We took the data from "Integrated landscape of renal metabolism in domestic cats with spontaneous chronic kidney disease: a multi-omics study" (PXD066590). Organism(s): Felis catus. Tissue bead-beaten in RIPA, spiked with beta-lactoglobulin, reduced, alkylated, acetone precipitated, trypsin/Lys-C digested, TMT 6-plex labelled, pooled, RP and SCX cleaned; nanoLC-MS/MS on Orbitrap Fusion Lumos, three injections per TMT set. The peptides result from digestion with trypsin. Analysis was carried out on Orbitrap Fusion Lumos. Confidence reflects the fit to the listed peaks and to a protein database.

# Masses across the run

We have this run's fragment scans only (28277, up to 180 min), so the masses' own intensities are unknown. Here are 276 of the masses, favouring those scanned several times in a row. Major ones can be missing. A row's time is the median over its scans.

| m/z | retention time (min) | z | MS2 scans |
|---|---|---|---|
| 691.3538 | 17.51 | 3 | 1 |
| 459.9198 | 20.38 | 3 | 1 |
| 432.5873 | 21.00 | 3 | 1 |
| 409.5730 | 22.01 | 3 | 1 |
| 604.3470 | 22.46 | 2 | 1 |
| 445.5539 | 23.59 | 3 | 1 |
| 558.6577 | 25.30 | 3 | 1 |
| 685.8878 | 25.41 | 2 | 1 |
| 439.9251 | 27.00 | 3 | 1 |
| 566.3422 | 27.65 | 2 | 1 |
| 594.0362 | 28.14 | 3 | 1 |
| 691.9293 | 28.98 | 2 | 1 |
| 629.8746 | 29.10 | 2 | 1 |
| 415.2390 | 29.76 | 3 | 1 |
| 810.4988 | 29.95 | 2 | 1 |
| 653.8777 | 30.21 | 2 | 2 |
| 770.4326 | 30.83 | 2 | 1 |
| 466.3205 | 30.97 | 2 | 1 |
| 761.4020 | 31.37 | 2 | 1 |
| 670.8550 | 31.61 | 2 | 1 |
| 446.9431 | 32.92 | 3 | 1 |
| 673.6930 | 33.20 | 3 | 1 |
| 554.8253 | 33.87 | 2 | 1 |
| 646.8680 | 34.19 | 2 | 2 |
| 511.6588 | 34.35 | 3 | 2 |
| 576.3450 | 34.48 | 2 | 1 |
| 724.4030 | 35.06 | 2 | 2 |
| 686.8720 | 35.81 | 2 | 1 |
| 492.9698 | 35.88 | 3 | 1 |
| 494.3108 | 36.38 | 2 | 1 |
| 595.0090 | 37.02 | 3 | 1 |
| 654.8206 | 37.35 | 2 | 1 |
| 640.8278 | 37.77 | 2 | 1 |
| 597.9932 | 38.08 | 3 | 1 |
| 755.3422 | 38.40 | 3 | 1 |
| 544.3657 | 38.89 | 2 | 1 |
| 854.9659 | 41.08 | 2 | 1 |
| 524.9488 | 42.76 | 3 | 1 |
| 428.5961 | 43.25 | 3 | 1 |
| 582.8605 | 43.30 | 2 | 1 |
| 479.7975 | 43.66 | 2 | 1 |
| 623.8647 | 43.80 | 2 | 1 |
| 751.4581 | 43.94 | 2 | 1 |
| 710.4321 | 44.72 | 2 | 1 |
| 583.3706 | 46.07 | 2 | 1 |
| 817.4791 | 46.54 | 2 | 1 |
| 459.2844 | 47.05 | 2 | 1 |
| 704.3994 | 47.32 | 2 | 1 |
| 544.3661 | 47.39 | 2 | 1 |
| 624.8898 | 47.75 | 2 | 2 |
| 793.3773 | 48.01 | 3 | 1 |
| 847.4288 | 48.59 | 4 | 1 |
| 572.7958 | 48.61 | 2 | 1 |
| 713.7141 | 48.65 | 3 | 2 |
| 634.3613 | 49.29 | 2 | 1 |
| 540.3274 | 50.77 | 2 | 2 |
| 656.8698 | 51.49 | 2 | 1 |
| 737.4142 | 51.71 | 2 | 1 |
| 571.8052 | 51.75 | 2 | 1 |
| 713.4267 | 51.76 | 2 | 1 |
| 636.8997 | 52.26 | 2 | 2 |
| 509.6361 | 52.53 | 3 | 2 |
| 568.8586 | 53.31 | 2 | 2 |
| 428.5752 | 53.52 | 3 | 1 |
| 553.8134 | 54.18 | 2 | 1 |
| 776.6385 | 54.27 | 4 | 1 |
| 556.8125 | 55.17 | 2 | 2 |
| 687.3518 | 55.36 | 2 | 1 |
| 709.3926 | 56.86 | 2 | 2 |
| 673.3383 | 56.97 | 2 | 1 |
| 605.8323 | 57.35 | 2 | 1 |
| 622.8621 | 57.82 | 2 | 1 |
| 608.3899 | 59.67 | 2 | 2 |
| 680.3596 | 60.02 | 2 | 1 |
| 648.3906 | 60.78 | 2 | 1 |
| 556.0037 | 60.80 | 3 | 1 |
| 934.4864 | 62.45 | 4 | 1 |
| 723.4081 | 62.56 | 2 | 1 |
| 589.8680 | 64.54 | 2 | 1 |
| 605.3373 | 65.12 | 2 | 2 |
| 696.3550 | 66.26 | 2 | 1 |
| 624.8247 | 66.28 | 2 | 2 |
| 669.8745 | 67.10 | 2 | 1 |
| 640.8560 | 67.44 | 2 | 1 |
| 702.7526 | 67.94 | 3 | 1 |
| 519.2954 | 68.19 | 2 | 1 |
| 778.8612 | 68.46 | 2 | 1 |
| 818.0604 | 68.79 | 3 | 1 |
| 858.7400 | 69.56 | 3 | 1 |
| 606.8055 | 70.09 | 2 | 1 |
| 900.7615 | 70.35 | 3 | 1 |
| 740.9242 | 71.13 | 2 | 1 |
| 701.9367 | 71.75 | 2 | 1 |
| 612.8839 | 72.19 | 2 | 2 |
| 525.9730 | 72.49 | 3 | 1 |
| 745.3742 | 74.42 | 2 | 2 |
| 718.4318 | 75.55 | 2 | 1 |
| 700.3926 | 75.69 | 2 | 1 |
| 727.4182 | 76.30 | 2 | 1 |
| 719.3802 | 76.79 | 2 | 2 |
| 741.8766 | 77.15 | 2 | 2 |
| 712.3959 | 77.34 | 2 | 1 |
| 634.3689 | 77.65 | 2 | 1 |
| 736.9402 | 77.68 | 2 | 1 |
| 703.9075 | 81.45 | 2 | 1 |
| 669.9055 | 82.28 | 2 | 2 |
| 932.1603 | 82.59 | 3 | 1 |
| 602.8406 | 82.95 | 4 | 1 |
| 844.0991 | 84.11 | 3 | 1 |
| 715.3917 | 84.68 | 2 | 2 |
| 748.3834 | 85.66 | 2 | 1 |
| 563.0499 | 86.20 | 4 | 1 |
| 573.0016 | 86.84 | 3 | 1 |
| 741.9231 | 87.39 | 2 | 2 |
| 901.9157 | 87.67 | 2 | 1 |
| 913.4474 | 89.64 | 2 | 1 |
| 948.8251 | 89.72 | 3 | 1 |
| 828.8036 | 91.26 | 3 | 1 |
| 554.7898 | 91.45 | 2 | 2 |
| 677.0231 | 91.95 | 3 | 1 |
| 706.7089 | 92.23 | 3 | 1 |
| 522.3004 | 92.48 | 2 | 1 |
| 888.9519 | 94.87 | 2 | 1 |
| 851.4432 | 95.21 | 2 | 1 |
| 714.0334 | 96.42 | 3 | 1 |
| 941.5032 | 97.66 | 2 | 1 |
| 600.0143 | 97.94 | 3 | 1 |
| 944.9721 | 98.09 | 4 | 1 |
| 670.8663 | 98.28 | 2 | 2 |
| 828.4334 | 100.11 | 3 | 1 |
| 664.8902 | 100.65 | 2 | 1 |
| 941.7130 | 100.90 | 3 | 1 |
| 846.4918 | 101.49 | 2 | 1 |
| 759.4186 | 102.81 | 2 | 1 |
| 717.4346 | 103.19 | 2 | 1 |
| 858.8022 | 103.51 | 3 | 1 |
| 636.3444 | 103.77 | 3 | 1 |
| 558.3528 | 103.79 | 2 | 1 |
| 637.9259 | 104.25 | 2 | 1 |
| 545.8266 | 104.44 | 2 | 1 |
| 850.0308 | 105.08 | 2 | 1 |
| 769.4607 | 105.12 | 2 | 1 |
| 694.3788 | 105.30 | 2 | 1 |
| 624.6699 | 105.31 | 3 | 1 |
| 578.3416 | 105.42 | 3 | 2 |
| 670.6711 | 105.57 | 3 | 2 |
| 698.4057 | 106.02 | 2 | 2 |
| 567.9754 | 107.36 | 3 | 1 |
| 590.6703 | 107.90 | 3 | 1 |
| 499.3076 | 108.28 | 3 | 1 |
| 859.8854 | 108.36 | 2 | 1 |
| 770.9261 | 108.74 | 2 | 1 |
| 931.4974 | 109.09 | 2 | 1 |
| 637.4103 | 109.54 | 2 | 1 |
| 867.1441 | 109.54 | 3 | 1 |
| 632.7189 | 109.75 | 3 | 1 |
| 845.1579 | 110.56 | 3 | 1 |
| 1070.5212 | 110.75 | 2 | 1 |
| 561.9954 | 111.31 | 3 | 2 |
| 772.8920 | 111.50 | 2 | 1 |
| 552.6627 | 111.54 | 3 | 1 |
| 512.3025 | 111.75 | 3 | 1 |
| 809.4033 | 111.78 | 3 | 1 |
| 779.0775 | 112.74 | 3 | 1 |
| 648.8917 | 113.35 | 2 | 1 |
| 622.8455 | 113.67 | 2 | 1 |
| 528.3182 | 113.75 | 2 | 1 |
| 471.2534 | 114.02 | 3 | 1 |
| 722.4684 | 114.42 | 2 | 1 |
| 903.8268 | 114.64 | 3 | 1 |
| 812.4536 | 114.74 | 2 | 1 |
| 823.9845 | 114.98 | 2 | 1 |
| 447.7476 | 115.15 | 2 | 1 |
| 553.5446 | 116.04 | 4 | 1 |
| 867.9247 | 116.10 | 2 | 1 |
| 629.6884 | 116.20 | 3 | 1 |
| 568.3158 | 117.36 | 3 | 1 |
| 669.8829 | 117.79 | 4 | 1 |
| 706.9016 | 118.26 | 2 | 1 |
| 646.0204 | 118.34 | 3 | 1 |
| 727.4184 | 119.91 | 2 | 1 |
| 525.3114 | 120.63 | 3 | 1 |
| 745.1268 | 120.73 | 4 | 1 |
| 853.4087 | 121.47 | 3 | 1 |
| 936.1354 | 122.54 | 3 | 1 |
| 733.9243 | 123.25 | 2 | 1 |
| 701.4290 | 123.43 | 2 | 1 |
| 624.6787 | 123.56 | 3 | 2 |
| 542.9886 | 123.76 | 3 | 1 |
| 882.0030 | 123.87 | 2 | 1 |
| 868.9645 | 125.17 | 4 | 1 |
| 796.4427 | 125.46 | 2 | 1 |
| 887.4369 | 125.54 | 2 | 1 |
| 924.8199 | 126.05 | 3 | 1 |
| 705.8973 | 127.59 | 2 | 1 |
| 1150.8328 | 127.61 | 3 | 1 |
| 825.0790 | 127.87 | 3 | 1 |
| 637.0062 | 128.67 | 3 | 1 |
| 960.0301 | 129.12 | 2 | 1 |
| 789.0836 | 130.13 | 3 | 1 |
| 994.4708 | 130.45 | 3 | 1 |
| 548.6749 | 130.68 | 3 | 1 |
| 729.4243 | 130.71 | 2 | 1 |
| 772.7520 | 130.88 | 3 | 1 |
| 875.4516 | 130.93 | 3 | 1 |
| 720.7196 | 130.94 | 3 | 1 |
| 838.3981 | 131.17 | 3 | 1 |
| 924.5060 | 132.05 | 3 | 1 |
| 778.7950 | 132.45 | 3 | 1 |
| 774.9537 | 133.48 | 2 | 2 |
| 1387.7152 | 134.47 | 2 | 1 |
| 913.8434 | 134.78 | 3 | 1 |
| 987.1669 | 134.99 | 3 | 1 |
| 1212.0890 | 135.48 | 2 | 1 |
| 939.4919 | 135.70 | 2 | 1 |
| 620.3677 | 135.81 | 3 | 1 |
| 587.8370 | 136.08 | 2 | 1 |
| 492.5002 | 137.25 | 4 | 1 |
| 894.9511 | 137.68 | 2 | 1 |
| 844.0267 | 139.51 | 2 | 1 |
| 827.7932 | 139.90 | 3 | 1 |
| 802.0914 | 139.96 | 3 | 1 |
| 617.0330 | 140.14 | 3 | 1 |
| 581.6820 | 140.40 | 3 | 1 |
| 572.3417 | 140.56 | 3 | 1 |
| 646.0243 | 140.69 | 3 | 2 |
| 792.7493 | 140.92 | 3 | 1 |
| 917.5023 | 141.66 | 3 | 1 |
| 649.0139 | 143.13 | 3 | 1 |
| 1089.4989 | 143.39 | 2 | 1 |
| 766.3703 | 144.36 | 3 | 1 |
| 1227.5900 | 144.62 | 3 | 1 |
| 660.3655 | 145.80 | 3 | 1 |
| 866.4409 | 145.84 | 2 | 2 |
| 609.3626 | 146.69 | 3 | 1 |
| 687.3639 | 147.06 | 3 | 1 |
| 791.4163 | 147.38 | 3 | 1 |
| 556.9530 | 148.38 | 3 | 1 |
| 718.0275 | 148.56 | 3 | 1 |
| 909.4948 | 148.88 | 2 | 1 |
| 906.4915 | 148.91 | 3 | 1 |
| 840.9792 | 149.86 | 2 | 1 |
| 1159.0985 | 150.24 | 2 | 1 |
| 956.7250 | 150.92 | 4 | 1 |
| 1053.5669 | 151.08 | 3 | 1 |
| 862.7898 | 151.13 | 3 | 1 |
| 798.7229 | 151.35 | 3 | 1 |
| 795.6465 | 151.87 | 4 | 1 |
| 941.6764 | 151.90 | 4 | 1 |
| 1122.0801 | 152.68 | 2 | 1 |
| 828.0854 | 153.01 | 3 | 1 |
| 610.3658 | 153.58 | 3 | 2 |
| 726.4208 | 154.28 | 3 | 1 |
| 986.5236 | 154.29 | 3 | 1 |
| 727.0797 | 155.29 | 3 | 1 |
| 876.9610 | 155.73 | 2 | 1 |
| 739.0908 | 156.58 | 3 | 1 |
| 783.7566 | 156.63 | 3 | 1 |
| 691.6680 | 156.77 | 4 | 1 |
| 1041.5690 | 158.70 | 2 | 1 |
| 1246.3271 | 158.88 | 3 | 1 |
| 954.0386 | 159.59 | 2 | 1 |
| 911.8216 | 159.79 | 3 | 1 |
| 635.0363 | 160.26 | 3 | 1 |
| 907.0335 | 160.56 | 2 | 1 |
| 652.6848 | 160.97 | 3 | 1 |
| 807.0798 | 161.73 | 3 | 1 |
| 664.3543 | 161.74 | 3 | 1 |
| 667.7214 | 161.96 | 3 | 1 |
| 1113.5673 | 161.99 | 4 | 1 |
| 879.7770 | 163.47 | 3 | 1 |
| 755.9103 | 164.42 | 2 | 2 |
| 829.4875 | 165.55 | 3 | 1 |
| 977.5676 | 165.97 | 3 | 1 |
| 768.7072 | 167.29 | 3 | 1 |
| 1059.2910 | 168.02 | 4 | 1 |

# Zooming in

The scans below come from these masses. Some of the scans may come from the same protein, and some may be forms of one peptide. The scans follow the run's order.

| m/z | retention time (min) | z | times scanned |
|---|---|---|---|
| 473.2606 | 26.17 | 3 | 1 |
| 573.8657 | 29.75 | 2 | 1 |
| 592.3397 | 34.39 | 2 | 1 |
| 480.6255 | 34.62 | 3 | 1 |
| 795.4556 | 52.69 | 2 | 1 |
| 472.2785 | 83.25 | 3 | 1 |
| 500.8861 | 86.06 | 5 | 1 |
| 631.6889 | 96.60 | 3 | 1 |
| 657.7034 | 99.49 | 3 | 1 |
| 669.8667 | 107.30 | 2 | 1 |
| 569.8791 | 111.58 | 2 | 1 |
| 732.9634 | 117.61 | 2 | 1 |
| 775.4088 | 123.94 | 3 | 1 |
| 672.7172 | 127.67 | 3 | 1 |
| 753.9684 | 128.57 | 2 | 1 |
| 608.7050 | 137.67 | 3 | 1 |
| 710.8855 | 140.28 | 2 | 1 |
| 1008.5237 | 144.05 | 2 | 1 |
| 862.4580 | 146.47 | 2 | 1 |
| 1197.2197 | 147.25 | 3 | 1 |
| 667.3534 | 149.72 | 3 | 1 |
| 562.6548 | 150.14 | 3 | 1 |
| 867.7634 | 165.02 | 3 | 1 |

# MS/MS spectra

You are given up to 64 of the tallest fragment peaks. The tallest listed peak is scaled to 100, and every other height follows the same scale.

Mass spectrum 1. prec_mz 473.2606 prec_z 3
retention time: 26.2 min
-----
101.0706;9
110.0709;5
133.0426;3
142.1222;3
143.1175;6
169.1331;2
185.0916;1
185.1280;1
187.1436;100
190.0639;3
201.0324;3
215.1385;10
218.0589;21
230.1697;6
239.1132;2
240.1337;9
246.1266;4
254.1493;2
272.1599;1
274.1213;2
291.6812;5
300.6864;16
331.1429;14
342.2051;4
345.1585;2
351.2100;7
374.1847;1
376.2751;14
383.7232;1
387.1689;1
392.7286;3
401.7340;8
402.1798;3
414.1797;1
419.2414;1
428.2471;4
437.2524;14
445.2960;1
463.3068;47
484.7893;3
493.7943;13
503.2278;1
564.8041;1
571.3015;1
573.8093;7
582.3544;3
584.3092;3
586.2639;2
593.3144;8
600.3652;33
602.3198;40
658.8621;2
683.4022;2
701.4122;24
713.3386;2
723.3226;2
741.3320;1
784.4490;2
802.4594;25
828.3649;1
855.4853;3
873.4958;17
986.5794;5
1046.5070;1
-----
Top candidate: TLGC[+57.0215]LATTHSK[+229.1629], probability 99%
From: 4-aminobutyrate aminotransferase, mitochondrial (ABAT, A0ABI7WQ92)
Marked peaks: 110.0709: H immonium | 133.0426: C(cam) immonium | 185.1280: internal LA | 187.1436: a2 | 190.0639: internal GC[+57.0215]-CO | 215.1385: b2 | 218.0589: internal GC[+57.0215] | 230.1697: tag ion | 239.1132: internal TH | 246.1266: internal C[+57.0215]L-CO | 254.1493: b3-H2O | 272.1599: b3 | 274.1213: internal C[+57.0215]L | 291.6812: y3-H2O 2+ | 300.6864: y3 2+ | 331.1429: internal LGC[+57.0215] | 342.2051: y4-H2O 2+ | 345.1585: internal C[+57.0215]LA | 351.2100: y4 2+ | 376.2751: y1 | 392.7286: y5-H2O 2+ | 401.7340: y5 2+ | 402.1798: internal GC[+57.0215]LA | 414.1797: b4-H2O | 428.2471: y6-H2O 2+ | 437.2524: y6 2+ | 445.2960: y2-H2O | 463.3068: y2 | 484.7893: y7-H2O 2+ | 493.7943: y7 2+ | 564.8041: y8-H2O 2+ | 573.8093: y8 2+ | 582.3544: y3-H2O | 593.3144: y9-H2O 2+ | 600.3652: y3 | 602.3198: y9 2+ | 658.8621: y10 2+ | 683.4022: y4-H2O | 701.4122: y4 | 784.4490: y5-H2O | 802.4594: y5 | 855.4853: y6-H2O | 873.4958: y6 | 986.5794: y7

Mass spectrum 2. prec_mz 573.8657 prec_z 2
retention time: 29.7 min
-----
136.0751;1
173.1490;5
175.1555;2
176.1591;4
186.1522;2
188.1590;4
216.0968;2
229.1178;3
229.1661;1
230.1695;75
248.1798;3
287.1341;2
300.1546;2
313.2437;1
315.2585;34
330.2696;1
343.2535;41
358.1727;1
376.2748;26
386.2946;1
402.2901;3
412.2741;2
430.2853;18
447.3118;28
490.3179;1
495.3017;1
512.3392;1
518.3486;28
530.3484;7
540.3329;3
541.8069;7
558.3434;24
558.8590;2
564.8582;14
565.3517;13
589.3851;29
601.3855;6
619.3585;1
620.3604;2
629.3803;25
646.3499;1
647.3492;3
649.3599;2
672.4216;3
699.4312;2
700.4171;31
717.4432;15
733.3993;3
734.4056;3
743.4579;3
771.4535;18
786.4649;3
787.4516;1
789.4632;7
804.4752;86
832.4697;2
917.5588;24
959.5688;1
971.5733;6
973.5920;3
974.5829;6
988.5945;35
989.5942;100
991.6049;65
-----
Top candidate: [+229.1629]-ISQAAAK[+229.1629], probability 99%
From: 4-aminobutyrate aminotransferase, mitochondrial (ABAT, A0ABI7WQ92)
Marked peaks: 216.0968: internal SQ | 230.1695: tag ion | 287.1341: internal SQA | 315.2585: a1 | 343.2535: b1 | 358.1727: internal SQAA | 376.2748: y1 | 402.2901: a2 | 412.2741: b2-H2O | 430.2853: b2 | 447.3118: y2 | 518.3486: y3 | 530.3484: a3 | 540.3329: b3-H2O | 558.3434: b3 | 564.8582: p-H2O 2+ | 565.3517: p-NH3 2+ | 589.3851: y4 | 601.3855: a4 | 629.3803: b4 | 672.4216: a5 | 700.4171: b5 | 717.4432: y5 | 743.4579: a6 | 771.4535: b6 | 786.4649: y6-H2O | 787.4516: y6-NH3 | 804.4752: y6

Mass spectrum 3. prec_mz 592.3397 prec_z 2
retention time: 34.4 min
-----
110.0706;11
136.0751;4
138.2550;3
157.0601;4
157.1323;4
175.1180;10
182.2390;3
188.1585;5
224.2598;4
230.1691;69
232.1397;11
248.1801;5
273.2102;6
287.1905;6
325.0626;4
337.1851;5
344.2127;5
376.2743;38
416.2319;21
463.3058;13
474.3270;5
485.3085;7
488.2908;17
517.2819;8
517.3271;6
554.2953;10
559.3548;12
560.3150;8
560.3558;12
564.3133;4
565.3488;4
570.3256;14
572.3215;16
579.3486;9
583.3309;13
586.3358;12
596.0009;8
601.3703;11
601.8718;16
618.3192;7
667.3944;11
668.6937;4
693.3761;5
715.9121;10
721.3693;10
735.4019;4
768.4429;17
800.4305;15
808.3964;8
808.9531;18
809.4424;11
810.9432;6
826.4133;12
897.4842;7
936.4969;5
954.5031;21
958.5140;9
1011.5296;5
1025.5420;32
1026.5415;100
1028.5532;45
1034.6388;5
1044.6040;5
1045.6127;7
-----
Top candidate: [+229.1629]-GQ[+0.9840]TGFSK[+229.1629], probability 98%
From: 4-aminobutyrate aminotransferase, mitochondrial (ABAT, A0ABI7WQ92)
Marked peaks: 230.1691: tag ion | 287.1905: b1 | 376.2743: y1 | 416.2319: b2 | 463.3058: y2 | 517.2819: b3 | 583.3309: p-H2O 2+ | 667.3944: y4 | 693.3761: a5 | 721.3693: b5 | 768.4429: y5 | 808.3964: b6 | 897.4842: y6

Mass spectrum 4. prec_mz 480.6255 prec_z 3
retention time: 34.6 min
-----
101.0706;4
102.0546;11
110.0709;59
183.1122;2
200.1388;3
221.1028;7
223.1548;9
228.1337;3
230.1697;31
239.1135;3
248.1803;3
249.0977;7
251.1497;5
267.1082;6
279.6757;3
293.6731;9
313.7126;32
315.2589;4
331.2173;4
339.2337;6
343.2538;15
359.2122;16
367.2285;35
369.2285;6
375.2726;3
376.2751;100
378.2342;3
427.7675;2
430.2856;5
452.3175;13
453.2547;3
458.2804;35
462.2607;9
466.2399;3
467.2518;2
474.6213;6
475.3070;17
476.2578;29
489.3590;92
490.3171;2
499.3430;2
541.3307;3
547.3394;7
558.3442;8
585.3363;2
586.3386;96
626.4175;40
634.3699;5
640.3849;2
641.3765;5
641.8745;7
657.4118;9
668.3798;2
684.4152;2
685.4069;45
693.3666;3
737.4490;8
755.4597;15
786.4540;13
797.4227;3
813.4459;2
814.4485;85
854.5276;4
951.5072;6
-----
Top candidate: [+229.1629]-EVQVEHIK[+229.1629], probability 99%
From: Carboxymethylenebutenolidase homolog (CMBL, A0ABI7ZC23)
Marked peaks: 101.0706: Q immonium | 102.0546: E immonium | 110.0709: H immonium | 200.1388: internal VQ-CO | 223.1548: internal HI-CO | 228.1337: internal VQ | 230.1697: tag ion | 239.1135: internal EH-CO | 249.0977: internal EH-H2O | 251.1497: internal HI | 267.1082: internal EH | 313.7126: y3 2+ | 331.2173: a1 | 359.2122: b1 | 369.2285: y4-H2O 2+ | 376.2751: y1 | 378.2342: y4 2+ | 427.7675: y5 2+ | 430.2856: a2 | 458.2804: b2 | 467.2518: b6-H2O 2+ | 474.6213: p-H2O 3+ | 476.2578: b6 2+ | 489.3590: y2 | 541.3307: y7 2+ | 558.3442: a3 | 586.3386: b3 | 626.4175: y3 | 657.4118: a4 | 668.3798: b4-NH3 | 685.4069: b4 | 737.4490: y4-H2O | 755.4597: y4 | 786.4540: a5 | 797.4227: b5-NH3 | 814.4485: b5 | 854.5276: y5 | 951.5072: b6

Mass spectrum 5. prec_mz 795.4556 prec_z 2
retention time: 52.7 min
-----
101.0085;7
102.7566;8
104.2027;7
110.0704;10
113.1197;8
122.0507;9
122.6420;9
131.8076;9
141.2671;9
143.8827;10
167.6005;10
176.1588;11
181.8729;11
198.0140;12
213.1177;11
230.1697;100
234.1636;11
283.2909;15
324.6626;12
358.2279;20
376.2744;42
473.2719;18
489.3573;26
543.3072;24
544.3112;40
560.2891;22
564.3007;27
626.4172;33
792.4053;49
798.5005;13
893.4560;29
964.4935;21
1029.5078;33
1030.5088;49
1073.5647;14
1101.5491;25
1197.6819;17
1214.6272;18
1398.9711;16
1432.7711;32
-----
Top candidate: [+229.1629]-YGNIDTAHLK[+229.1629], probability 99%
From: Glycine cleavage system P protein (GLDC, A0ABI7X759)
Marked peaks: 110.0704: H immonium | 230.1697: tag ion | 376.2744: y1 | 489.3573: y2 | 564.3007: b3 | 626.4172: y3 | 792.4053: b5 | 798.5005: y5 | 893.4560: b6 | 964.4935: b7 | 1101.5491: b8 | 1197.6819: y9 | 1214.6272: b9

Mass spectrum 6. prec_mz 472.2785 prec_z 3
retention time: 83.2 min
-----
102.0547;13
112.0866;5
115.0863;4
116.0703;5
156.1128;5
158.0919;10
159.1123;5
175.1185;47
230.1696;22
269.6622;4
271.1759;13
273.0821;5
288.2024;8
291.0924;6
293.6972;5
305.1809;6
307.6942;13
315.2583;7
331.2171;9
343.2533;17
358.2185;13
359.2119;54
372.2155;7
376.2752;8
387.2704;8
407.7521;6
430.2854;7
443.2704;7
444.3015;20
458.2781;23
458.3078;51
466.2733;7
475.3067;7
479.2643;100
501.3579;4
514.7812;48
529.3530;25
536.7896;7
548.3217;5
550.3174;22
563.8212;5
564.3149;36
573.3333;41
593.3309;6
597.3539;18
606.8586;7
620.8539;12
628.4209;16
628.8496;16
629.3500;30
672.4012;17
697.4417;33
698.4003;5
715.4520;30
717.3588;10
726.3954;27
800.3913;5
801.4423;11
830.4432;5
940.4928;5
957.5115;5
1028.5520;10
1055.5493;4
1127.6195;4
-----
Top candidate: [+229.1629]-IDREVDAVLR, probability 99%
From: Carboxymethylenebutenolidase homolog (CMBL, A0ABI7ZC23)
Marked peaks: 102.0547: E immonium | 112.0866: R-NH3 immonium | 158.0919: y1-NH3 | 175.1185: y1 | 230.1696: tag ion | 271.1759: y2-NH3 | 288.2024: y2 | 307.6942: b3 2+ | 315.2583: a1 | 343.2533: b1 | 372.2155: b4 2+ | 387.2704: y3 | 430.2854: a2 | 458.2781: b2 | 458.3078: y4 | 466.2733: p-H2O 3+ | 479.2643: b6 2+ | 514.7812: b7 2+ | 536.7896: y9 2+ | 564.3149: b8 2+ | 573.3333: y5 | 597.3539: b3-NH3 | 620.8539: b9 2+ | 672.4012: y6 | 726.3954: b4-NH3 | 801.4423: y7 | 940.4928: b6-NH3 | 957.5115: b6 | 1028.5520: b7 | 1055.5493: y9-NH3 | 1127.6195: b8

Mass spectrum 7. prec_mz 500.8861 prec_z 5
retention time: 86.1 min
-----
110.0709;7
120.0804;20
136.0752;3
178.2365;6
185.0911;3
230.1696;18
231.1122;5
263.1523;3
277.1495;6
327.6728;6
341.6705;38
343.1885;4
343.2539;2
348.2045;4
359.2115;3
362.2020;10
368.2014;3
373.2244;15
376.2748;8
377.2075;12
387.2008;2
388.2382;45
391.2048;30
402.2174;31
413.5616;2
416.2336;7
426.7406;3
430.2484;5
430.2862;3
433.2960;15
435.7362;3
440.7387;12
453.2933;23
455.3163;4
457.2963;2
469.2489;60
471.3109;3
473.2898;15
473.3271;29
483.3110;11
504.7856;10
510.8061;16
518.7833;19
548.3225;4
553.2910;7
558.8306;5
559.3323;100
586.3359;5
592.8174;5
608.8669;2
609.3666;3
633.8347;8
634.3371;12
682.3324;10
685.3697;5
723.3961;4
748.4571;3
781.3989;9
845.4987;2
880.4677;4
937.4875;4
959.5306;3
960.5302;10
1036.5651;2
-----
Top candidate: [+229.1629]-EGHEVVGVFTVPDK[+229.1629]DGK[+229.1629], probability 99%
From: 10-formyltetrahydrofolate dehydrogenase (ALDH1L1, A0ABI7XFW3)
Marked peaks: 110.0709: H immonium | 120.0804: F immonium | 230.1696: tag ion | 277.1495: b3 2+ | 341.6705: b4 2+ | 359.2115: b1 | 373.2244: y6 3+ | 376.2748: y1 | 388.2382: a2 | 391.2048: b5 2+ | 416.2336: b2 | 433.2960: y2 | 440.7387: b6 2+ | 453.2933: y4 2+ | 469.2489: b7 2+ | 473.2898: internal DK[+229.1629] | 510.8061: y5 2+ | 518.7833: b8 2+ | 548.3225: y3 | 553.2910: b3 | 559.3323: y6 2+ | 608.8669: y7 2+ | 609.3666: y7 2+ 13C | 633.8347: b10-H2O 2+ | 634.3371: b10-H2O 2+ 13C | 682.3324: b4 | 685.3697: internal PDK[+229.1629]D | 781.3989: b5 | 880.4677: b6 | 937.4875: b7 | 1036.5651: b8

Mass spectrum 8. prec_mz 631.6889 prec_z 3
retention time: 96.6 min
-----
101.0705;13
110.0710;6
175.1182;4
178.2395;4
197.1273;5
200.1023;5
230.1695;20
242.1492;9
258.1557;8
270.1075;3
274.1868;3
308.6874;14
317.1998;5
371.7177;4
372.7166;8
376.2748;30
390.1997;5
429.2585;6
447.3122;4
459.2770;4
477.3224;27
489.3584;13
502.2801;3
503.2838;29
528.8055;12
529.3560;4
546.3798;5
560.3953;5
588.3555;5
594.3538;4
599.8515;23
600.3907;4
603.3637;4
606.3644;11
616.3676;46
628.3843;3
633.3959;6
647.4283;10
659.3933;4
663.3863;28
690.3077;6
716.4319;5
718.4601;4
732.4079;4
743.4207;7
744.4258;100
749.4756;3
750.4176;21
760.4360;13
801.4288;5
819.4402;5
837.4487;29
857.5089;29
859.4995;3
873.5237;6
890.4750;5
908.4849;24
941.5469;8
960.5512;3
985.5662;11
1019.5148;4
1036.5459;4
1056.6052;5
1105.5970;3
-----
Top candidate: [+229.1629]-C[+57.0215]LLQIQASSGETK[+229.1629], probability 99%
From: Solute carrier family 25 member 20 (SLC25A20, A0ABI8AT07)
Marked peaks: 101.0705: Q immonium | 200.1023: internal QA | 230.1695: tag ion | 242.1492: internal LQ | 376.2748: y1 | 390.1997: b1 | 477.3224: y2 | 503.2838: b2 | 588.3555: y3-H2O | 606.3644: y3 | 616.3676: b3 | 663.3863: y4 | 716.4319: a4 | 732.4079: y5-H2O | 743.4207: y12-H2O 2+ | 744.4258: b4 | 750.4176: y5 | 819.4402: y6-H2O | 837.4487: y6 | 857.5089: b5 | 890.4750: y7-H2O | 908.4849: y7 | 985.5662: b6 | 1019.5148: y8-NH3 | 1036.5459: y8 | 1056.6052: b7
Likely also present: [+229.1629]-TQTVTISDTASALK[+229.1629]/3 at m/z 632.04, with 459.2770: b2 | 489.3584: y2 | 560.3953: y3 | 647.4283: y4 | 659.3933: b4 | 718.4601: y5 | 760.4360: b5 | 873.5237: b6 | 960.5512: b7

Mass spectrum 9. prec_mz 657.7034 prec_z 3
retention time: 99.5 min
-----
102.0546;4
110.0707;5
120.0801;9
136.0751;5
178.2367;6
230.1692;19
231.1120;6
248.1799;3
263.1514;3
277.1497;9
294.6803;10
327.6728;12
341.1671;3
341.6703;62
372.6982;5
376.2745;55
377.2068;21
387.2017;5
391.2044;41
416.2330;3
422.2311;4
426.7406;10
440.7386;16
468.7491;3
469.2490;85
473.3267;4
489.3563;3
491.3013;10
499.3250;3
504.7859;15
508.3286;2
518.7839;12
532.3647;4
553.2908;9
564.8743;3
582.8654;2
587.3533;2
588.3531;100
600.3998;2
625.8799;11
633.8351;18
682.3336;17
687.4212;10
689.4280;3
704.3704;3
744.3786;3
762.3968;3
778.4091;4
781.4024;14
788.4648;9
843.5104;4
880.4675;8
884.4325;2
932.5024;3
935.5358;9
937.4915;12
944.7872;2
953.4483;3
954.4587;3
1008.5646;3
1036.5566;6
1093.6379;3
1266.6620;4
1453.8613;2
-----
Against scan 7, this peptide measures about 529.31 Da lighter. The peaks in common include scan 7's b5 2+, b6, b6 2+, b7, b7 2+, b8, b8 2+ and y1. Shifted by that mass, divided by the ion's charge: scan 7's y6 2+ to 294.6803 (y3 2+ here).
Top candidate: [+229.1629]-EGHEVVGVFTVPDK[+229.1629], probability 99%
From: 10-formyltetrahydrofolate dehydrogenase (ALDH1L1, A0ABI7XFW3)
Marked peaks: 102.0546: E immonium | 110.0707: H immonium | 120.0801: F immonium | 230.1692: tag ion | 277.1497: b3 2+ | 294.6803: y3 2+ | 341.6703: b4 2+ | 376.2745: y1 | 391.2044: b5 2+ | 416.2330: b2 | 440.7386: b6 2+ | 469.2490: b7 2+ | 491.3013: y2 | 518.7839: b8 2+ | 553.2908: b3 | 588.3531: y3 | 633.8351: b10-H2O 2+ | 682.3336: b4 | 687.4212: y4 | 781.4024: b5 | 788.4648: y5 | 880.4675: b6 | 935.5358: y6 | 937.4915: b7 | 1008.5646: a8 | 1036.5566: b8 | 1266.6620: b10-H2O

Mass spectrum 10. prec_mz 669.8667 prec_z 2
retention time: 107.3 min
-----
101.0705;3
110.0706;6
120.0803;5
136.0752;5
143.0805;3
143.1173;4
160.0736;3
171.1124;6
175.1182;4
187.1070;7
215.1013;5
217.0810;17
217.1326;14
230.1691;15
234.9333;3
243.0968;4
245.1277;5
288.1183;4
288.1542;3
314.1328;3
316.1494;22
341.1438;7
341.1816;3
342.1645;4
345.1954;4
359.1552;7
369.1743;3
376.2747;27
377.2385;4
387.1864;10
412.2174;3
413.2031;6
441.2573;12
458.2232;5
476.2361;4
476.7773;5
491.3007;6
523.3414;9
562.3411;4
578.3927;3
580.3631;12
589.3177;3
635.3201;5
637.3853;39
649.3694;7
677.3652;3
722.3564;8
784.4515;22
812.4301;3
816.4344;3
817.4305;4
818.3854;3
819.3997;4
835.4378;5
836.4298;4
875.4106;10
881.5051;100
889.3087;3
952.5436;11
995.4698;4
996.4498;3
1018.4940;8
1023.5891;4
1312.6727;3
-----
Top candidate: TDVAAPFGGFK[+229.1629], probability 99%
From: 10-formyltetrahydrofolate dehydrogenase (ALDH1L1, A0ABI7XFW3)
Marked peaks: 120.0803: F immonium | 143.0805: internal AA | 143.1173: internal VA-CO | 171.1124: internal VA | 187.1070: internal DV-CO | 215.1013: internal DV | 217.0810: b2 | 217.1326: internal PF-CO | 230.1691: tag ion | 245.1277: internal PF | 288.1542: a3 | 316.1494: b3 | 369.1743: b4-H2O | 376.2747: y1 | 387.1864: b4 | 441.2573: y6 2+ | 458.2232: b5 | 476.7773: y7 2+ | 523.3414: y2 | 580.3631: y3 | 637.3853: y4 | 784.4515: y5 | 881.5051: y6 | 952.5436: y7 | 1023.5891: y8

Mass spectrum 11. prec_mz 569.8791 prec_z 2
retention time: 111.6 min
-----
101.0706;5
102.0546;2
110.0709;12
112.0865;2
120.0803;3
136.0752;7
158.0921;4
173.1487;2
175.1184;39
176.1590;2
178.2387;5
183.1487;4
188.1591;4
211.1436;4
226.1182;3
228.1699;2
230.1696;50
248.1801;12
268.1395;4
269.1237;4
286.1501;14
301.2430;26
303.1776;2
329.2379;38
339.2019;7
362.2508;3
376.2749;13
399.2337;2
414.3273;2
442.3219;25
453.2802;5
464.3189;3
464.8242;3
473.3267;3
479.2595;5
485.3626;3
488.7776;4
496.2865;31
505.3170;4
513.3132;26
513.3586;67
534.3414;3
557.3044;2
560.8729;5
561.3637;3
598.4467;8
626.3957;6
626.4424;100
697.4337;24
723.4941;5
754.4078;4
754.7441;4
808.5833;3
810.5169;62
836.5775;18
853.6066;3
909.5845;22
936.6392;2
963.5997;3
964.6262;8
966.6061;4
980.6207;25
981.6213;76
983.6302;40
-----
Top candidate: [+229.1629]-VLAIPLQR, probability 99%
From: Peroxisomal 2,4-dienoyl-CoA reductase [(3E)-enoyl-CoA-producing] (DECR2, A0ABI7WN30)
Marked peaks: 101.0706: Q immonium | 112.0865: R-NH3 immonium | 158.0921: y1-NH3 | 175.1184: y1 | 183.1487: internal IP-CO | 211.1436: internal IP | 230.1696: tag ion | 286.1501: y2-NH3 | 301.2430: a1 | 303.1776: y2 | 329.2379: b1 | 339.2019: internal PLQ | 399.2337: y3-NH3 | 414.3273: a2 | 442.3219: b2 | 485.3626: a3 | 496.2865: y4-NH3 | 513.3132: y4 | 513.3586: b3 | 560.8729: p-H2O 2+ | 561.3637: p-NH3 2+ | 598.4467: a4 | 626.3957: y5 | 626.4424: b4 | 697.4337: y6 | 723.4941: b5 | 808.5833: a6 | 810.5169: y7 | 836.5775: b6

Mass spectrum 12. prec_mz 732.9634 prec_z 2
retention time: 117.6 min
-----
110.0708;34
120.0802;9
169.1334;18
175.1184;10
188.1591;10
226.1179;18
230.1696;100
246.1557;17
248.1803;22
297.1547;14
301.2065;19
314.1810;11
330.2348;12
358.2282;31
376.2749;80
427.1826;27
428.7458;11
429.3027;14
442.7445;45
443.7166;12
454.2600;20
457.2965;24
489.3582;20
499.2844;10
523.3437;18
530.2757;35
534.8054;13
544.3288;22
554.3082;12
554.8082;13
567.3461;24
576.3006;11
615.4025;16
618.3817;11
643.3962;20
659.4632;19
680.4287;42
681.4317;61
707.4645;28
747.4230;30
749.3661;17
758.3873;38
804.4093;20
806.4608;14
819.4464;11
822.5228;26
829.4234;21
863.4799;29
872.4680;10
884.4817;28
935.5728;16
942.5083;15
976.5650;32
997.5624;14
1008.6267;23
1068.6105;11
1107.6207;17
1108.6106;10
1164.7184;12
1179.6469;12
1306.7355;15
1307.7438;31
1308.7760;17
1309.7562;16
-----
Top candidate: [+229.1629]-AGVSVYGIIK[+229.1629], probability 99%
From: Carboxymethylenebutenolidase homolog (CMBL, A0ABI7ZC23)
Marked peaks: 230.1696: tag ion | 301.2065: b1 | 330.2348: a2 | 358.2282: b2 | 376.2749: y1 | 429.3027: a3 | 457.2965: b3 | 489.3582: y2 | 544.3288: b4 | 615.4025: a5 | 643.3962: b5 | 659.4632: y4 | 806.4608: b6 | 822.5228: y5 | 863.4799: b7 | 976.5650: b8 | 1008.6267: y7 | 1164.7184: y9

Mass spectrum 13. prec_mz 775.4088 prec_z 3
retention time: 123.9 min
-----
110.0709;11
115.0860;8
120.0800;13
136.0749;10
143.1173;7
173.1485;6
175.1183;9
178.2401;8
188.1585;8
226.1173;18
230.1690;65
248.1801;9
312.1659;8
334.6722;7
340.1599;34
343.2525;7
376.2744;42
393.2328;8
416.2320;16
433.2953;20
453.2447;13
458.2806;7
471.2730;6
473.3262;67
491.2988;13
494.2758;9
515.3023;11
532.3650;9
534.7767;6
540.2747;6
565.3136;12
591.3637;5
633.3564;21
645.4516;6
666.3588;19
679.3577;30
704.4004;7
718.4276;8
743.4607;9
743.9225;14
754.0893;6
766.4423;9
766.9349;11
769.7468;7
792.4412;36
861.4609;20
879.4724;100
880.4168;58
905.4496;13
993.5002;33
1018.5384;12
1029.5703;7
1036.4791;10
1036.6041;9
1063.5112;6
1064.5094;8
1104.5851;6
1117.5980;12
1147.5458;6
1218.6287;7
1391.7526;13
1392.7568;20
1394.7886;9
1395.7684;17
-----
Top candidate: [+229.1629]-YTANLSPQNLISC[+57.0215]C[+57.0215]PK[+229.1629], probability 99%
From: SMB domain-containing protein (TINAG, A0ABI7X2L2)
Marked peaks: 136.0749: Y immonium | 226.1173: internal PQ | 230.1690: tag ion | 340.1599: internal PQN | 376.2744: y1 | 393.2328: b1 | 453.2447: internal PQNL | 473.3262: y2 | 494.2758: b2 | 565.3136: b3 | 633.3564: y3 | 679.3577: b4 | 792.4412: b5 | 861.4609: b6-H2O | 879.4724: b6 | 880.4168: y5 | 993.5002: y6 | 1104.5851: b8 | 1218.6287: b9
Likely also present: [+229.1629]-GEVFNELVGK[+229.1629]/2 at m/z 775.45, with 416.2320: b2 | 433.2953: y2 | 515.3023: b3 | 532.3650: y3 | 905.4496: b6 | 1018.5384: b7 | 1117.5980: b8

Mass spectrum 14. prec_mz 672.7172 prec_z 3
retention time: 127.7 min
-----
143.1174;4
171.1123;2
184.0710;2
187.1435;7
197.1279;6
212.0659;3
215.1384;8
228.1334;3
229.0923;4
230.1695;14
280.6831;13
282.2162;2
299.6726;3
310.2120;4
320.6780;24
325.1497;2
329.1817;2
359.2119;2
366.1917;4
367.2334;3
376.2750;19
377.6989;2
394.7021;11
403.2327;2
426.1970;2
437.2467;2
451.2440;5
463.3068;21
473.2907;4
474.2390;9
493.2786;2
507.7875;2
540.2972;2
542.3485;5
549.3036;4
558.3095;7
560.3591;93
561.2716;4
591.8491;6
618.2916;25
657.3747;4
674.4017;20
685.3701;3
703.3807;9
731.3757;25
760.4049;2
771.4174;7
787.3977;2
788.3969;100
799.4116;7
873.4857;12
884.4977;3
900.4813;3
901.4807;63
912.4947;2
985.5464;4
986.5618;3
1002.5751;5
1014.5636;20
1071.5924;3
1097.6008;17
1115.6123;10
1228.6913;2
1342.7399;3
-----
Top candidate: [+229.1629]-EDSGIGILTLNNPSK[+229.1629], probability 99%
From: Ethylmalonyl-CoA decarboxylase (ECHDC1, A0ABI7XGP5)
Marked peaks: 143.1174: internal GI-CO | 171.1123: internal GI | 187.1435: internal LT-CO | 197.1279: internal LT-H2O | 215.1384: internal LT | 228.1334: internal LN | 229.0923: internal NN | 230.1695: tag ion | 280.6831: y3 2+ | 329.1817: internal TLN | 359.2119: b1 | 376.2750: y1 | 463.3068: y2 | 474.2390: b2 | 493.2786: y7-NH3 2+ | 542.3485: y3-H2O | 560.3591: y3 | 561.2716: b3 | 618.2916: b4 | 657.3747: y4-NH3 | 674.4017: y4 | 703.3807: a5 | 731.3757: b5 | 760.4049: a6 | 771.4174: y5-NH3 | 788.3969: b6 | 873.4857: a7 | 884.4977: y6-NH3 | 901.4807: b7 | 985.5464: y7-NH3 | 1002.5751: y7 | 1014.5636: b8 | 1097.6008: b9-H2O | 1115.6123: b9 | 1228.6913: b10 | 1342.7399: b11

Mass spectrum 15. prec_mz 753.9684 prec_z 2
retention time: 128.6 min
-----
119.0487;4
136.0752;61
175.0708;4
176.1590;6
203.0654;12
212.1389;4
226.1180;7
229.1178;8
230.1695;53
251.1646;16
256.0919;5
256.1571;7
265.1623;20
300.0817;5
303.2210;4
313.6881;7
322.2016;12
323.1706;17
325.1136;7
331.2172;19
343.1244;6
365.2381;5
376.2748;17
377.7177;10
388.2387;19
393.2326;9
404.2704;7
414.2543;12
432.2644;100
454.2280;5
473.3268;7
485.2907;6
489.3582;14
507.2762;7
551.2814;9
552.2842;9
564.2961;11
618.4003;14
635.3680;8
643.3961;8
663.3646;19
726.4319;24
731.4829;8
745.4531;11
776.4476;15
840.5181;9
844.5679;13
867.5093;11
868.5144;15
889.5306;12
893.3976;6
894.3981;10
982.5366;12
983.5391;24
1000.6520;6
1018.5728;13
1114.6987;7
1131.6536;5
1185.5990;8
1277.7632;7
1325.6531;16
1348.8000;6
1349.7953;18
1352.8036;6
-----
Top candidate: [+229.1629]-YNGVLIELK[+229.1629], probability 99%
From: Glycine cleavage system P protein (GLDC, A0ABI7X759)
Marked peaks: 136.0752: Y immonium | 230.1695: tag ion | 365.2381: a1 | 376.2748: y1 | 393.2326: b1 | 489.3582: y2 | 507.2762: b2 | 564.2961: b3 | 618.4003: y3 | 635.3680: a4 | 663.3646: b4 | 731.4829: y4 | 745.4531: p-NH3 2+ | 776.4476: b5 | 844.5679: y5 | 889.5306: b6 | 1000.6520: y7 | 1018.5728: b7 | 1114.6987: y8 | 1131.6536: b8

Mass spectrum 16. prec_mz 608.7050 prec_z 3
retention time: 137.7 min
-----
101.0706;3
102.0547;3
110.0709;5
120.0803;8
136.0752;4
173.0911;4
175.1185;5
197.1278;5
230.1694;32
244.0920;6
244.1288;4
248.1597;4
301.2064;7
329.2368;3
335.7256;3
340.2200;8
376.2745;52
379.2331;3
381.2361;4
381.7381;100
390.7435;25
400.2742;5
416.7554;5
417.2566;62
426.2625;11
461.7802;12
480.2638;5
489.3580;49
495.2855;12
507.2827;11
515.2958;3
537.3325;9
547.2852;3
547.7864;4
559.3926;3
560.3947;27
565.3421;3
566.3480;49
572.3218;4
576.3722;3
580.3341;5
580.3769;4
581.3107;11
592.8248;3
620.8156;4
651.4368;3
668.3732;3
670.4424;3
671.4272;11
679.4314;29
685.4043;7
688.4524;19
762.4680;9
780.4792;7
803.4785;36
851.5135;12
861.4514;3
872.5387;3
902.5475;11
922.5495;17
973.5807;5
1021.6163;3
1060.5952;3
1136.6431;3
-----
Top candidate: [+229.1629]-APPAITAAVDQALK[+229.1629], probability 99%
From: Peroxisomal 2,4-dienoyl-CoA reductase [(3E)-enoyl-CoA-producing] (DECR2, A0ABI7WN30)
Marked peaks: 101.0706: Q immonium | 173.0911: internal TA | 230.1694: tag ion | 244.0920: internal DQ | 244.1288: internal TAA | 301.2064: b1 | 376.2745: y1 | 379.2331: internal PPAI | 489.3580: y2 | 560.3947: y3 | 566.3480: b4 | 651.4368: a5 | 670.4424: y4-H2O | 671.4272: y4-NH3 | 679.4314: b5 | 688.4524: y4 | 780.4792: b6 | 803.4785: y5 | 851.5135: b7 | 902.5475: y6 | 922.5495: b8 | 973.5807: y7 | 1021.6163: b9 | 1136.6431: b10

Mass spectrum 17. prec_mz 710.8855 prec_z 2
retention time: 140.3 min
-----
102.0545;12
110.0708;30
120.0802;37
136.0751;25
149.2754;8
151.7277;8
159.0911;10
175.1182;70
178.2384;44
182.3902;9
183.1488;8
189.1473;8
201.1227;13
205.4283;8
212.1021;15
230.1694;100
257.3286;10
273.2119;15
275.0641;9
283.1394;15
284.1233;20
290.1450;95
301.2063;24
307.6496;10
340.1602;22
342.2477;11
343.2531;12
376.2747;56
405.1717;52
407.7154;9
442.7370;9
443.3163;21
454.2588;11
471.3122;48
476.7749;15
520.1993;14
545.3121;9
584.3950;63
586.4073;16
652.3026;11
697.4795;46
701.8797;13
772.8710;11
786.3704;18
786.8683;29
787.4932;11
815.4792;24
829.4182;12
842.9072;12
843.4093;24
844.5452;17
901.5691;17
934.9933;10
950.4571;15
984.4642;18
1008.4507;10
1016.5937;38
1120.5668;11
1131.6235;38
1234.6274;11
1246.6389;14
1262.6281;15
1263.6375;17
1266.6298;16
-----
Top candidate: [+229.1629]-AGLILFGN[+0.9840]DDR, probability 99%
From: 10-formyltetrahydrofolate dehydrogenase (ALDH1L1, A0ABI7XFW3)
Marked peaks: 120.0802: F immonium | 175.1182: y1 | 230.1694: tag ion | 273.2119: a1 | 290.1450: y2 | 301.2063: b1 | 405.1717: y3 | 443.3163: a3 | 471.3122: b3 | 520.1993: y4 | 584.3950: b4 | 697.4795: b5 | 701.8797: p-H2O 2+ | 844.5452: b6 | 901.5691: b7 | 950.4571: y8 | 1016.5937: b8 | 1120.5668: y10 | 1131.6235: b9 | 1246.6389: b10

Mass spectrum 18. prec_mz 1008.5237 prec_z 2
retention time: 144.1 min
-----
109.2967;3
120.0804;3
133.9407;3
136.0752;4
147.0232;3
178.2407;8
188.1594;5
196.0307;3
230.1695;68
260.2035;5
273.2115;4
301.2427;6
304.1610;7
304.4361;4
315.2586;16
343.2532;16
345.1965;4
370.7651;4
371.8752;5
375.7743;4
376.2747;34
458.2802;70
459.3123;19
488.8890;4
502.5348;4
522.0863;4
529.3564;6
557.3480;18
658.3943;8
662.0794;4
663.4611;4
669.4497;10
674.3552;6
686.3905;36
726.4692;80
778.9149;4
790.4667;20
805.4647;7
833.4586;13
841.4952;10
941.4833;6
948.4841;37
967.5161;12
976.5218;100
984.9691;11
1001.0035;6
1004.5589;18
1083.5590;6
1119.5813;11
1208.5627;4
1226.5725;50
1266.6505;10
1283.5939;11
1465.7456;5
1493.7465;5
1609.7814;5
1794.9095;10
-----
Top candidate: [+229.1629]-IDVEFDYDGPLM[+15.9949]K[+229.1629], probability 99%
From: 4-aminobutyrate aminotransferase, mitochondrial (ABAT, A0ABI7WQ92)
Marked peaks: 120.0804: F immonium | 136.0752: Y immonium | 230.1695: tag ion | 315.2586: a1 | 343.2532: b1 | 376.2747: y1 | 458.2802: b2 | 459.3123: y2-CH4SO | 529.3564: a3 | 557.3480: b3 | 658.3943: a4 | 669.4497: y4-CH4SO | 686.3905: b4 | 726.4692: y5-CH4SO | 790.4667: y5 | 805.4647: a5 | 833.4586: b5 | 841.4952: y6-CH4SO | 948.4841: b6 | 976.5218: p-CH4SO 2+ | 1004.5589: y7-CH4SO | 1119.5813: y8-CH4SO | 1208.5627: b8-H2O | 1226.5725: b8 | 1266.6505: y9-CH4SO | 1283.5939: b9 | 1609.7814: y12-CH4SO

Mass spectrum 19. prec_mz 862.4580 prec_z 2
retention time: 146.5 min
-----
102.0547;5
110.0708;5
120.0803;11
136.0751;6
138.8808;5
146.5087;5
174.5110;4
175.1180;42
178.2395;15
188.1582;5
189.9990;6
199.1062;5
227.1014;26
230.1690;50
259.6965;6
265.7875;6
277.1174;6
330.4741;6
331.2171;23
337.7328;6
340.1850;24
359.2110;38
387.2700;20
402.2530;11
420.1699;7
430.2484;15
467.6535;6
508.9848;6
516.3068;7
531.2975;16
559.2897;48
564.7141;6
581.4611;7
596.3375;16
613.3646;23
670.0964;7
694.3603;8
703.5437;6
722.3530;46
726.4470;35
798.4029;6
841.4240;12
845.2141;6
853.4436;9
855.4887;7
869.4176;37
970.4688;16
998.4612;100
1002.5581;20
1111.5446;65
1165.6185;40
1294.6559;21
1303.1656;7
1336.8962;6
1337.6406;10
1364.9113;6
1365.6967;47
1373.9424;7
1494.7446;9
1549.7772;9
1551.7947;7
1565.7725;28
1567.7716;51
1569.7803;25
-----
Top candidate: [+229.1629]-EAEYFELPELVR, probability 99%
From: BTB domain-containing protein (KCTD12, A0ABI7WJX0)
Marked peaks: 102.0547: E immonium | 120.0803: F immonium | 136.0751: Y immonium | 175.1180: y1 | 199.1062: internal PE-CO | 227.1014: internal PE | 230.1690: tag ion | 277.1174: internal FE | 331.2171: a1 | 340.1850: internal ELP | 359.2110: b1 | 387.2700: y3 | 402.2530: a2 | 430.2484: b2 | 516.3068: y4 | 531.2975: a3 | 559.2897: b3 | 596.3375: y5-NH3 | 613.3646: y5 | 694.3603: a4 | 722.3530: b4 | 726.4470: y6 | 841.4240: a5 | 853.4436: p-H2O 2+ | 855.4887: y7 | 869.4176: b5 | 970.4688: a6 | 998.4612: b6 | 1002.5581: y8 | 1111.5446: b7 | 1165.6185: y9 | 1294.6559: y10 | 1337.6406: b9 | 1365.6967: y11 | 1549.7772: b11

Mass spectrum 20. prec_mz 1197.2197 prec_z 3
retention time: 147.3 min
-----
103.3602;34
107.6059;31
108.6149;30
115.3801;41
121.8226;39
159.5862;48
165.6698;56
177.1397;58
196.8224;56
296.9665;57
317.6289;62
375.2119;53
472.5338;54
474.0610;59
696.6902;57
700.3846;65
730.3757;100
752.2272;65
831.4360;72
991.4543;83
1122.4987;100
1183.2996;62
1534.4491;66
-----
Top candidate: [+229.1629]-EELETC[+57.0215]MINQAPGC[+57.0215]PEYSILSFM[+15.9949]GAFHGR, probability 60%; or anything else, probability 40%
From: 4-aminobutyrate aminotransferase, mitochondrial (ABAT, A0ABI7WQ92), if the peptide is right
Marked peaks: 730.3757: b4 | 831.4360: b5 | 991.4543: b6 | 1122.4987: b7

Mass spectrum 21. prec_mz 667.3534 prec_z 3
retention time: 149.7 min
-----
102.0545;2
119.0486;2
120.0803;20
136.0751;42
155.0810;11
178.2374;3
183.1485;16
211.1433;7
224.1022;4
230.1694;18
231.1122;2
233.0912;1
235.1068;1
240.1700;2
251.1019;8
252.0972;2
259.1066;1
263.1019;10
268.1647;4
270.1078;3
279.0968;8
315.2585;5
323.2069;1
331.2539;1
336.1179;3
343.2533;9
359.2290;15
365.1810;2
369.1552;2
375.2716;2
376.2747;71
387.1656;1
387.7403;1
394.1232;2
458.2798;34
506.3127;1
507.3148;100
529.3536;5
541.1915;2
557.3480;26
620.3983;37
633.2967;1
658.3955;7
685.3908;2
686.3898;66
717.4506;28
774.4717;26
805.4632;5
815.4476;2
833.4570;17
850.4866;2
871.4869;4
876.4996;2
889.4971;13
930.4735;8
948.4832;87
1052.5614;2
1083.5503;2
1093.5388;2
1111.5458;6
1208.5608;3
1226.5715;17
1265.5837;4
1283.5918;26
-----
Against scan 18, the neutral mass is about 15.99 Da lighter. Recurring here: scan 18's b2, b3, b4, b5, b6, b8, b9 and y1. Shifted by that mass: that scan's y5 to 774.4717.
Top candidate: [+229.1629]-IDVEFDYDGPLMK[+229.1629], probability 99%
From: 4-aminobutyrate aminotransferase, mitochondrial (ABAT, A0ABI7WQ92)
Marked peaks: 102.0545: E immonium | 120.0803: F immonium | 136.0751: Y immonium | 155.0810: internal GP | 183.1485: internal PL-CO | 211.1433: internal PL | 230.1694: tag ion | 235.1068: internal FD-CO | 251.1019: internal DY-CO | 263.1019: internal FD | 268.1647: internal GPL | 270.1078: internal DGP | 279.0968: internal DY | 315.2585: a1 | 336.1179: internal YDG | 343.2533: b1 | 359.2290: y4 2+ | 376.2747: y1 | 387.7403: y5 2+ | 394.1232: internal DYD | 458.2798: b2 | 507.3148: y2 | 529.3536: a3 | 541.1915: internal FDYD | 557.3480: b3 | 620.3983: y3 | 658.3955: a4 | 686.3898: b4 | 717.4506: y4 | 774.4717: y5 | 805.4632: a5 | 815.4476: b5-H2O | 833.4570: b5 | 871.4869: y6-H2O | 889.4971: y6 | 930.4735: b6-H2O | 948.4832: b6 | 1052.5614: y7 | 1083.5503: a7 | 1093.5388: b7-H2O | 1111.5458: b7 | 1208.5608: b8-H2O | 1226.5715: b8 | 1265.5837: b9-H2O | 1283.5918: b9

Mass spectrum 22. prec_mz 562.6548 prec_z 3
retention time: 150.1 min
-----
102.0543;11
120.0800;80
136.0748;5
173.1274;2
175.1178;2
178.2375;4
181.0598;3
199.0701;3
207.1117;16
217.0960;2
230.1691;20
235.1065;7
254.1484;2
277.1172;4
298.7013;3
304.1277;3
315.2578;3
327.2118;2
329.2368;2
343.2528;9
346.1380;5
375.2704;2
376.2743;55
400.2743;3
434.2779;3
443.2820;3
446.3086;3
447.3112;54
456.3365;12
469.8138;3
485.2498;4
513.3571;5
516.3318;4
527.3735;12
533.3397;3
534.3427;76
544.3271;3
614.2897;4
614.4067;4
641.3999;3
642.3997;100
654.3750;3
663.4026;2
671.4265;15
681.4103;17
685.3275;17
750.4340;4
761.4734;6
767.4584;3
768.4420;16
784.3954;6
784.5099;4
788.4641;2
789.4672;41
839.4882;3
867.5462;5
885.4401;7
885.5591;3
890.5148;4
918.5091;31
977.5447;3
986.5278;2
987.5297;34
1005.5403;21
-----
Top candidate: [+229.1629]-LLADFESFSAK[+229.1629], probability 99%
From: Peroxisomal 2,4-dienoyl-CoA reductase [(3E)-enoyl-CoA-producing] (DECR2, A0ABI7WN30)
Marked peaks: 102.0543: E immonium | 120.0800: F immonium | 207.1117: internal SF-CO | 217.0960: internal SF-H2O | 230.1691: tag ion | 235.1065: internal SF | 277.1172: internal FE | 315.2578: a1 | 343.2528: b1 | 376.2743: y1 | 447.3112: y2 | 456.3365: b2 | 516.3318: y3-H2O | 527.3735: b3 | 534.3427: y3 | 614.4067: a4 | 642.3997: b4 | 663.4026: y4-H2O | 681.4103: y4 | 750.4340: y5-H2O | 761.4734: a5 | 768.4420: y5 | 789.4672: b5 | 890.5148: a6 | 918.5091: b6 | 977.5447: a7 | 987.5297: b7-H2O | 1005.5403: b7

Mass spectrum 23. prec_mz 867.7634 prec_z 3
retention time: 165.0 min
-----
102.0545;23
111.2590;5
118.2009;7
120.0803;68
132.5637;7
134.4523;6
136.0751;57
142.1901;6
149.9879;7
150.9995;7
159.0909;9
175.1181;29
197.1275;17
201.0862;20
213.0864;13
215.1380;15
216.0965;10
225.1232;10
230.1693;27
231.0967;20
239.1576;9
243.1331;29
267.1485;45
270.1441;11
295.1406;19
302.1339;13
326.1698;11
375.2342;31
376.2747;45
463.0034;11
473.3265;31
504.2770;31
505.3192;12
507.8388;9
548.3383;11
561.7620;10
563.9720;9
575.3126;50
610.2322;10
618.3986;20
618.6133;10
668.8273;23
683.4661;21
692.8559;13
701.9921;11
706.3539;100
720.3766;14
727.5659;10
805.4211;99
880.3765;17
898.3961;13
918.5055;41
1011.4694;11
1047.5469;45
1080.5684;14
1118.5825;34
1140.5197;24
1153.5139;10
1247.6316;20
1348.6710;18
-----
Top candidate: FFSGADSSVLELTEAELVMAETVR, probability 99%
From: 10-formyltetrahydrofolate dehydrogenase (ALDH1L1, A0ABI7XFW3)
Marked peaks: 102.0545: E immonium | 120.0803: F immonium | 175.1181: y1 | 197.1275: internal LT-H2O | 201.0862: internal EA | 213.0864: internal TE-H2O | 215.1380: internal LT | 216.0965: internal SGA | 225.1232: internal LE-H2O | 231.0967: internal TE | 243.1331: internal LE | 267.1485: a2 | 295.1406: b2 | 302.1339: internal TEA | 375.2342: y3 | 504.2770: y4 | 575.3126: y5 | 706.3539: y6 | 805.4211: y7 | 880.3765: b9-H2O | 898.3961: b9 | 918.5055: y8 | 1011.4694: b10 | 1047.5469: y9 | 1118.5825: y10 | 1140.5197: b11 | 1247.6316: y11 | 1348.6710: y12

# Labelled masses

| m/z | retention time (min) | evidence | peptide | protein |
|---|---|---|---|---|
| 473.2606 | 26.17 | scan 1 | TLGC[+57.0215]LATTHSK[+229.1629] | ABAT |
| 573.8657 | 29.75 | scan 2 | [+229.1629]-ISQAAAK[+229.1629] | ABAT |
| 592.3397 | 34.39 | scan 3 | [+229.1629]-GQ[+0.9840]TGFSK[+229.1629] | ABAT |
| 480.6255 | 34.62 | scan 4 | [+229.1629]-EVQVEHIK[+229.1629] | CMBL |
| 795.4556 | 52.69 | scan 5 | [+229.1629]-YGNIDTAHLK[+229.1629] | GLDC |
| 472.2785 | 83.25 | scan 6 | [+229.1629]-IDREVDAVLR | CMBL |
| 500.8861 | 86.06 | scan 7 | [+229.1629]-EGHEVVGVFTVPDK[+229.1629]DGK[+229.1629] | ALDH1L1 |
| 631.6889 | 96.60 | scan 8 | [+229.1629]-C[+57.0215]LLQIQASSGETK[+229.1629] | SLC25A20 |
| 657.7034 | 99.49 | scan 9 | [+229.1629]-EGHEVVGVFTVPDK[+229.1629] | ALDH1L1 |
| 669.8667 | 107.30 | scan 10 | TDVAAPFGGFK[+229.1629] | ALDH1L1 |
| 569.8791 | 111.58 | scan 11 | [+229.1629]-VLAIPLQR | DECR2 |
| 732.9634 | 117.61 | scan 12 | [+229.1629]-AGVSVYGIIK[+229.1629] | CMBL |
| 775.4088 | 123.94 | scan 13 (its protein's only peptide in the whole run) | [+229.1629]-YTANLSPQNLISC[+57.0215]C[+57.0215]PK[+229.1629] | TINAG (rests on one peptide) |
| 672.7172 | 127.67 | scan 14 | [+229.1629]-EDSGIGILTLNNPSK[+229.1629] | ECHDC1 |
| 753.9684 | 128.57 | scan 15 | [+229.1629]-YNGVLIELK[+229.1629] | GLDC |
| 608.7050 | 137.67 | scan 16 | [+229.1629]-APPAITAAVDQALK[+229.1629] | DECR2 |
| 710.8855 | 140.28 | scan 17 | [+229.1629]-AGLILFGN[+0.9840]DDR | ALDH1L1 |
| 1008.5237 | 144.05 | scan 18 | [+229.1629]-IDVEFDYDGPLM[+15.9949]K[+229.1629] | ABAT |
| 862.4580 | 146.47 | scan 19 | [+229.1629]-EAEYFELPELVR | KCTD12 |
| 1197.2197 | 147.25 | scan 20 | [+229.1629]-EELETC[+57.0215]MINQAPGC[+57.0215]PEYSILSFM[+15.9949]GAFHGR (uncertain) | ABAT, if the peptide is right |
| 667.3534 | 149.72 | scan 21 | [+229.1629]-IDVEFDYDGPLMK[+229.1629] | ABAT |
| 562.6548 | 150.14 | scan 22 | [+229.1629]-LLADFESFSAK[+229.1629] | DECR2 |
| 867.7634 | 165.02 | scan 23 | FFSGADSSVLELTEAELVMAETVR | ALDH1L1 |

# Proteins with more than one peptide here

- Scans 1, 2, 3, 18 and 21: 4 peptides of 4-aminobutyrate aminotransferase, mitochondrial (ABAT, A0ABI7WQ92). These scans cover residues 28-47, 185-191 and 221-231 of its 500 residues. Scan 20 may belong here too.
- Scans 4, 6 and 12: 3 peptides of Carboxymethylenebutenolidase homolog (CMBL, A0ABI7ZC23). These scans cover residues 24-31, 106-115 and 150-159 of its 245 residues.
- Scans 5 and 15: 2 peptides of Glycine cleavage system P protein (GLDC, A0ABI7X759). These scans cover residues 238-246 and 672-681 of its 1019 residues.
- Scans 7, 9, 10, 17 and 23: 5 peptides of 10-formyltetrahydrofolate dehydrogenase (ALDH1L1, A0ABI7XFW3). These scans cover residues 22-38, 275-285, 305-328 and 866-876 of its 902 residues.
- Scans 11, 16 and 22: 3 peptides of Peroxisomal 2,4-dienoyl-CoA reductase [(3E)-enoyl-CoA-producing] (DECR2, A0ABI7WN30). These scans cover residues 66-79, 208-215 and 258-268 of its 269 residues.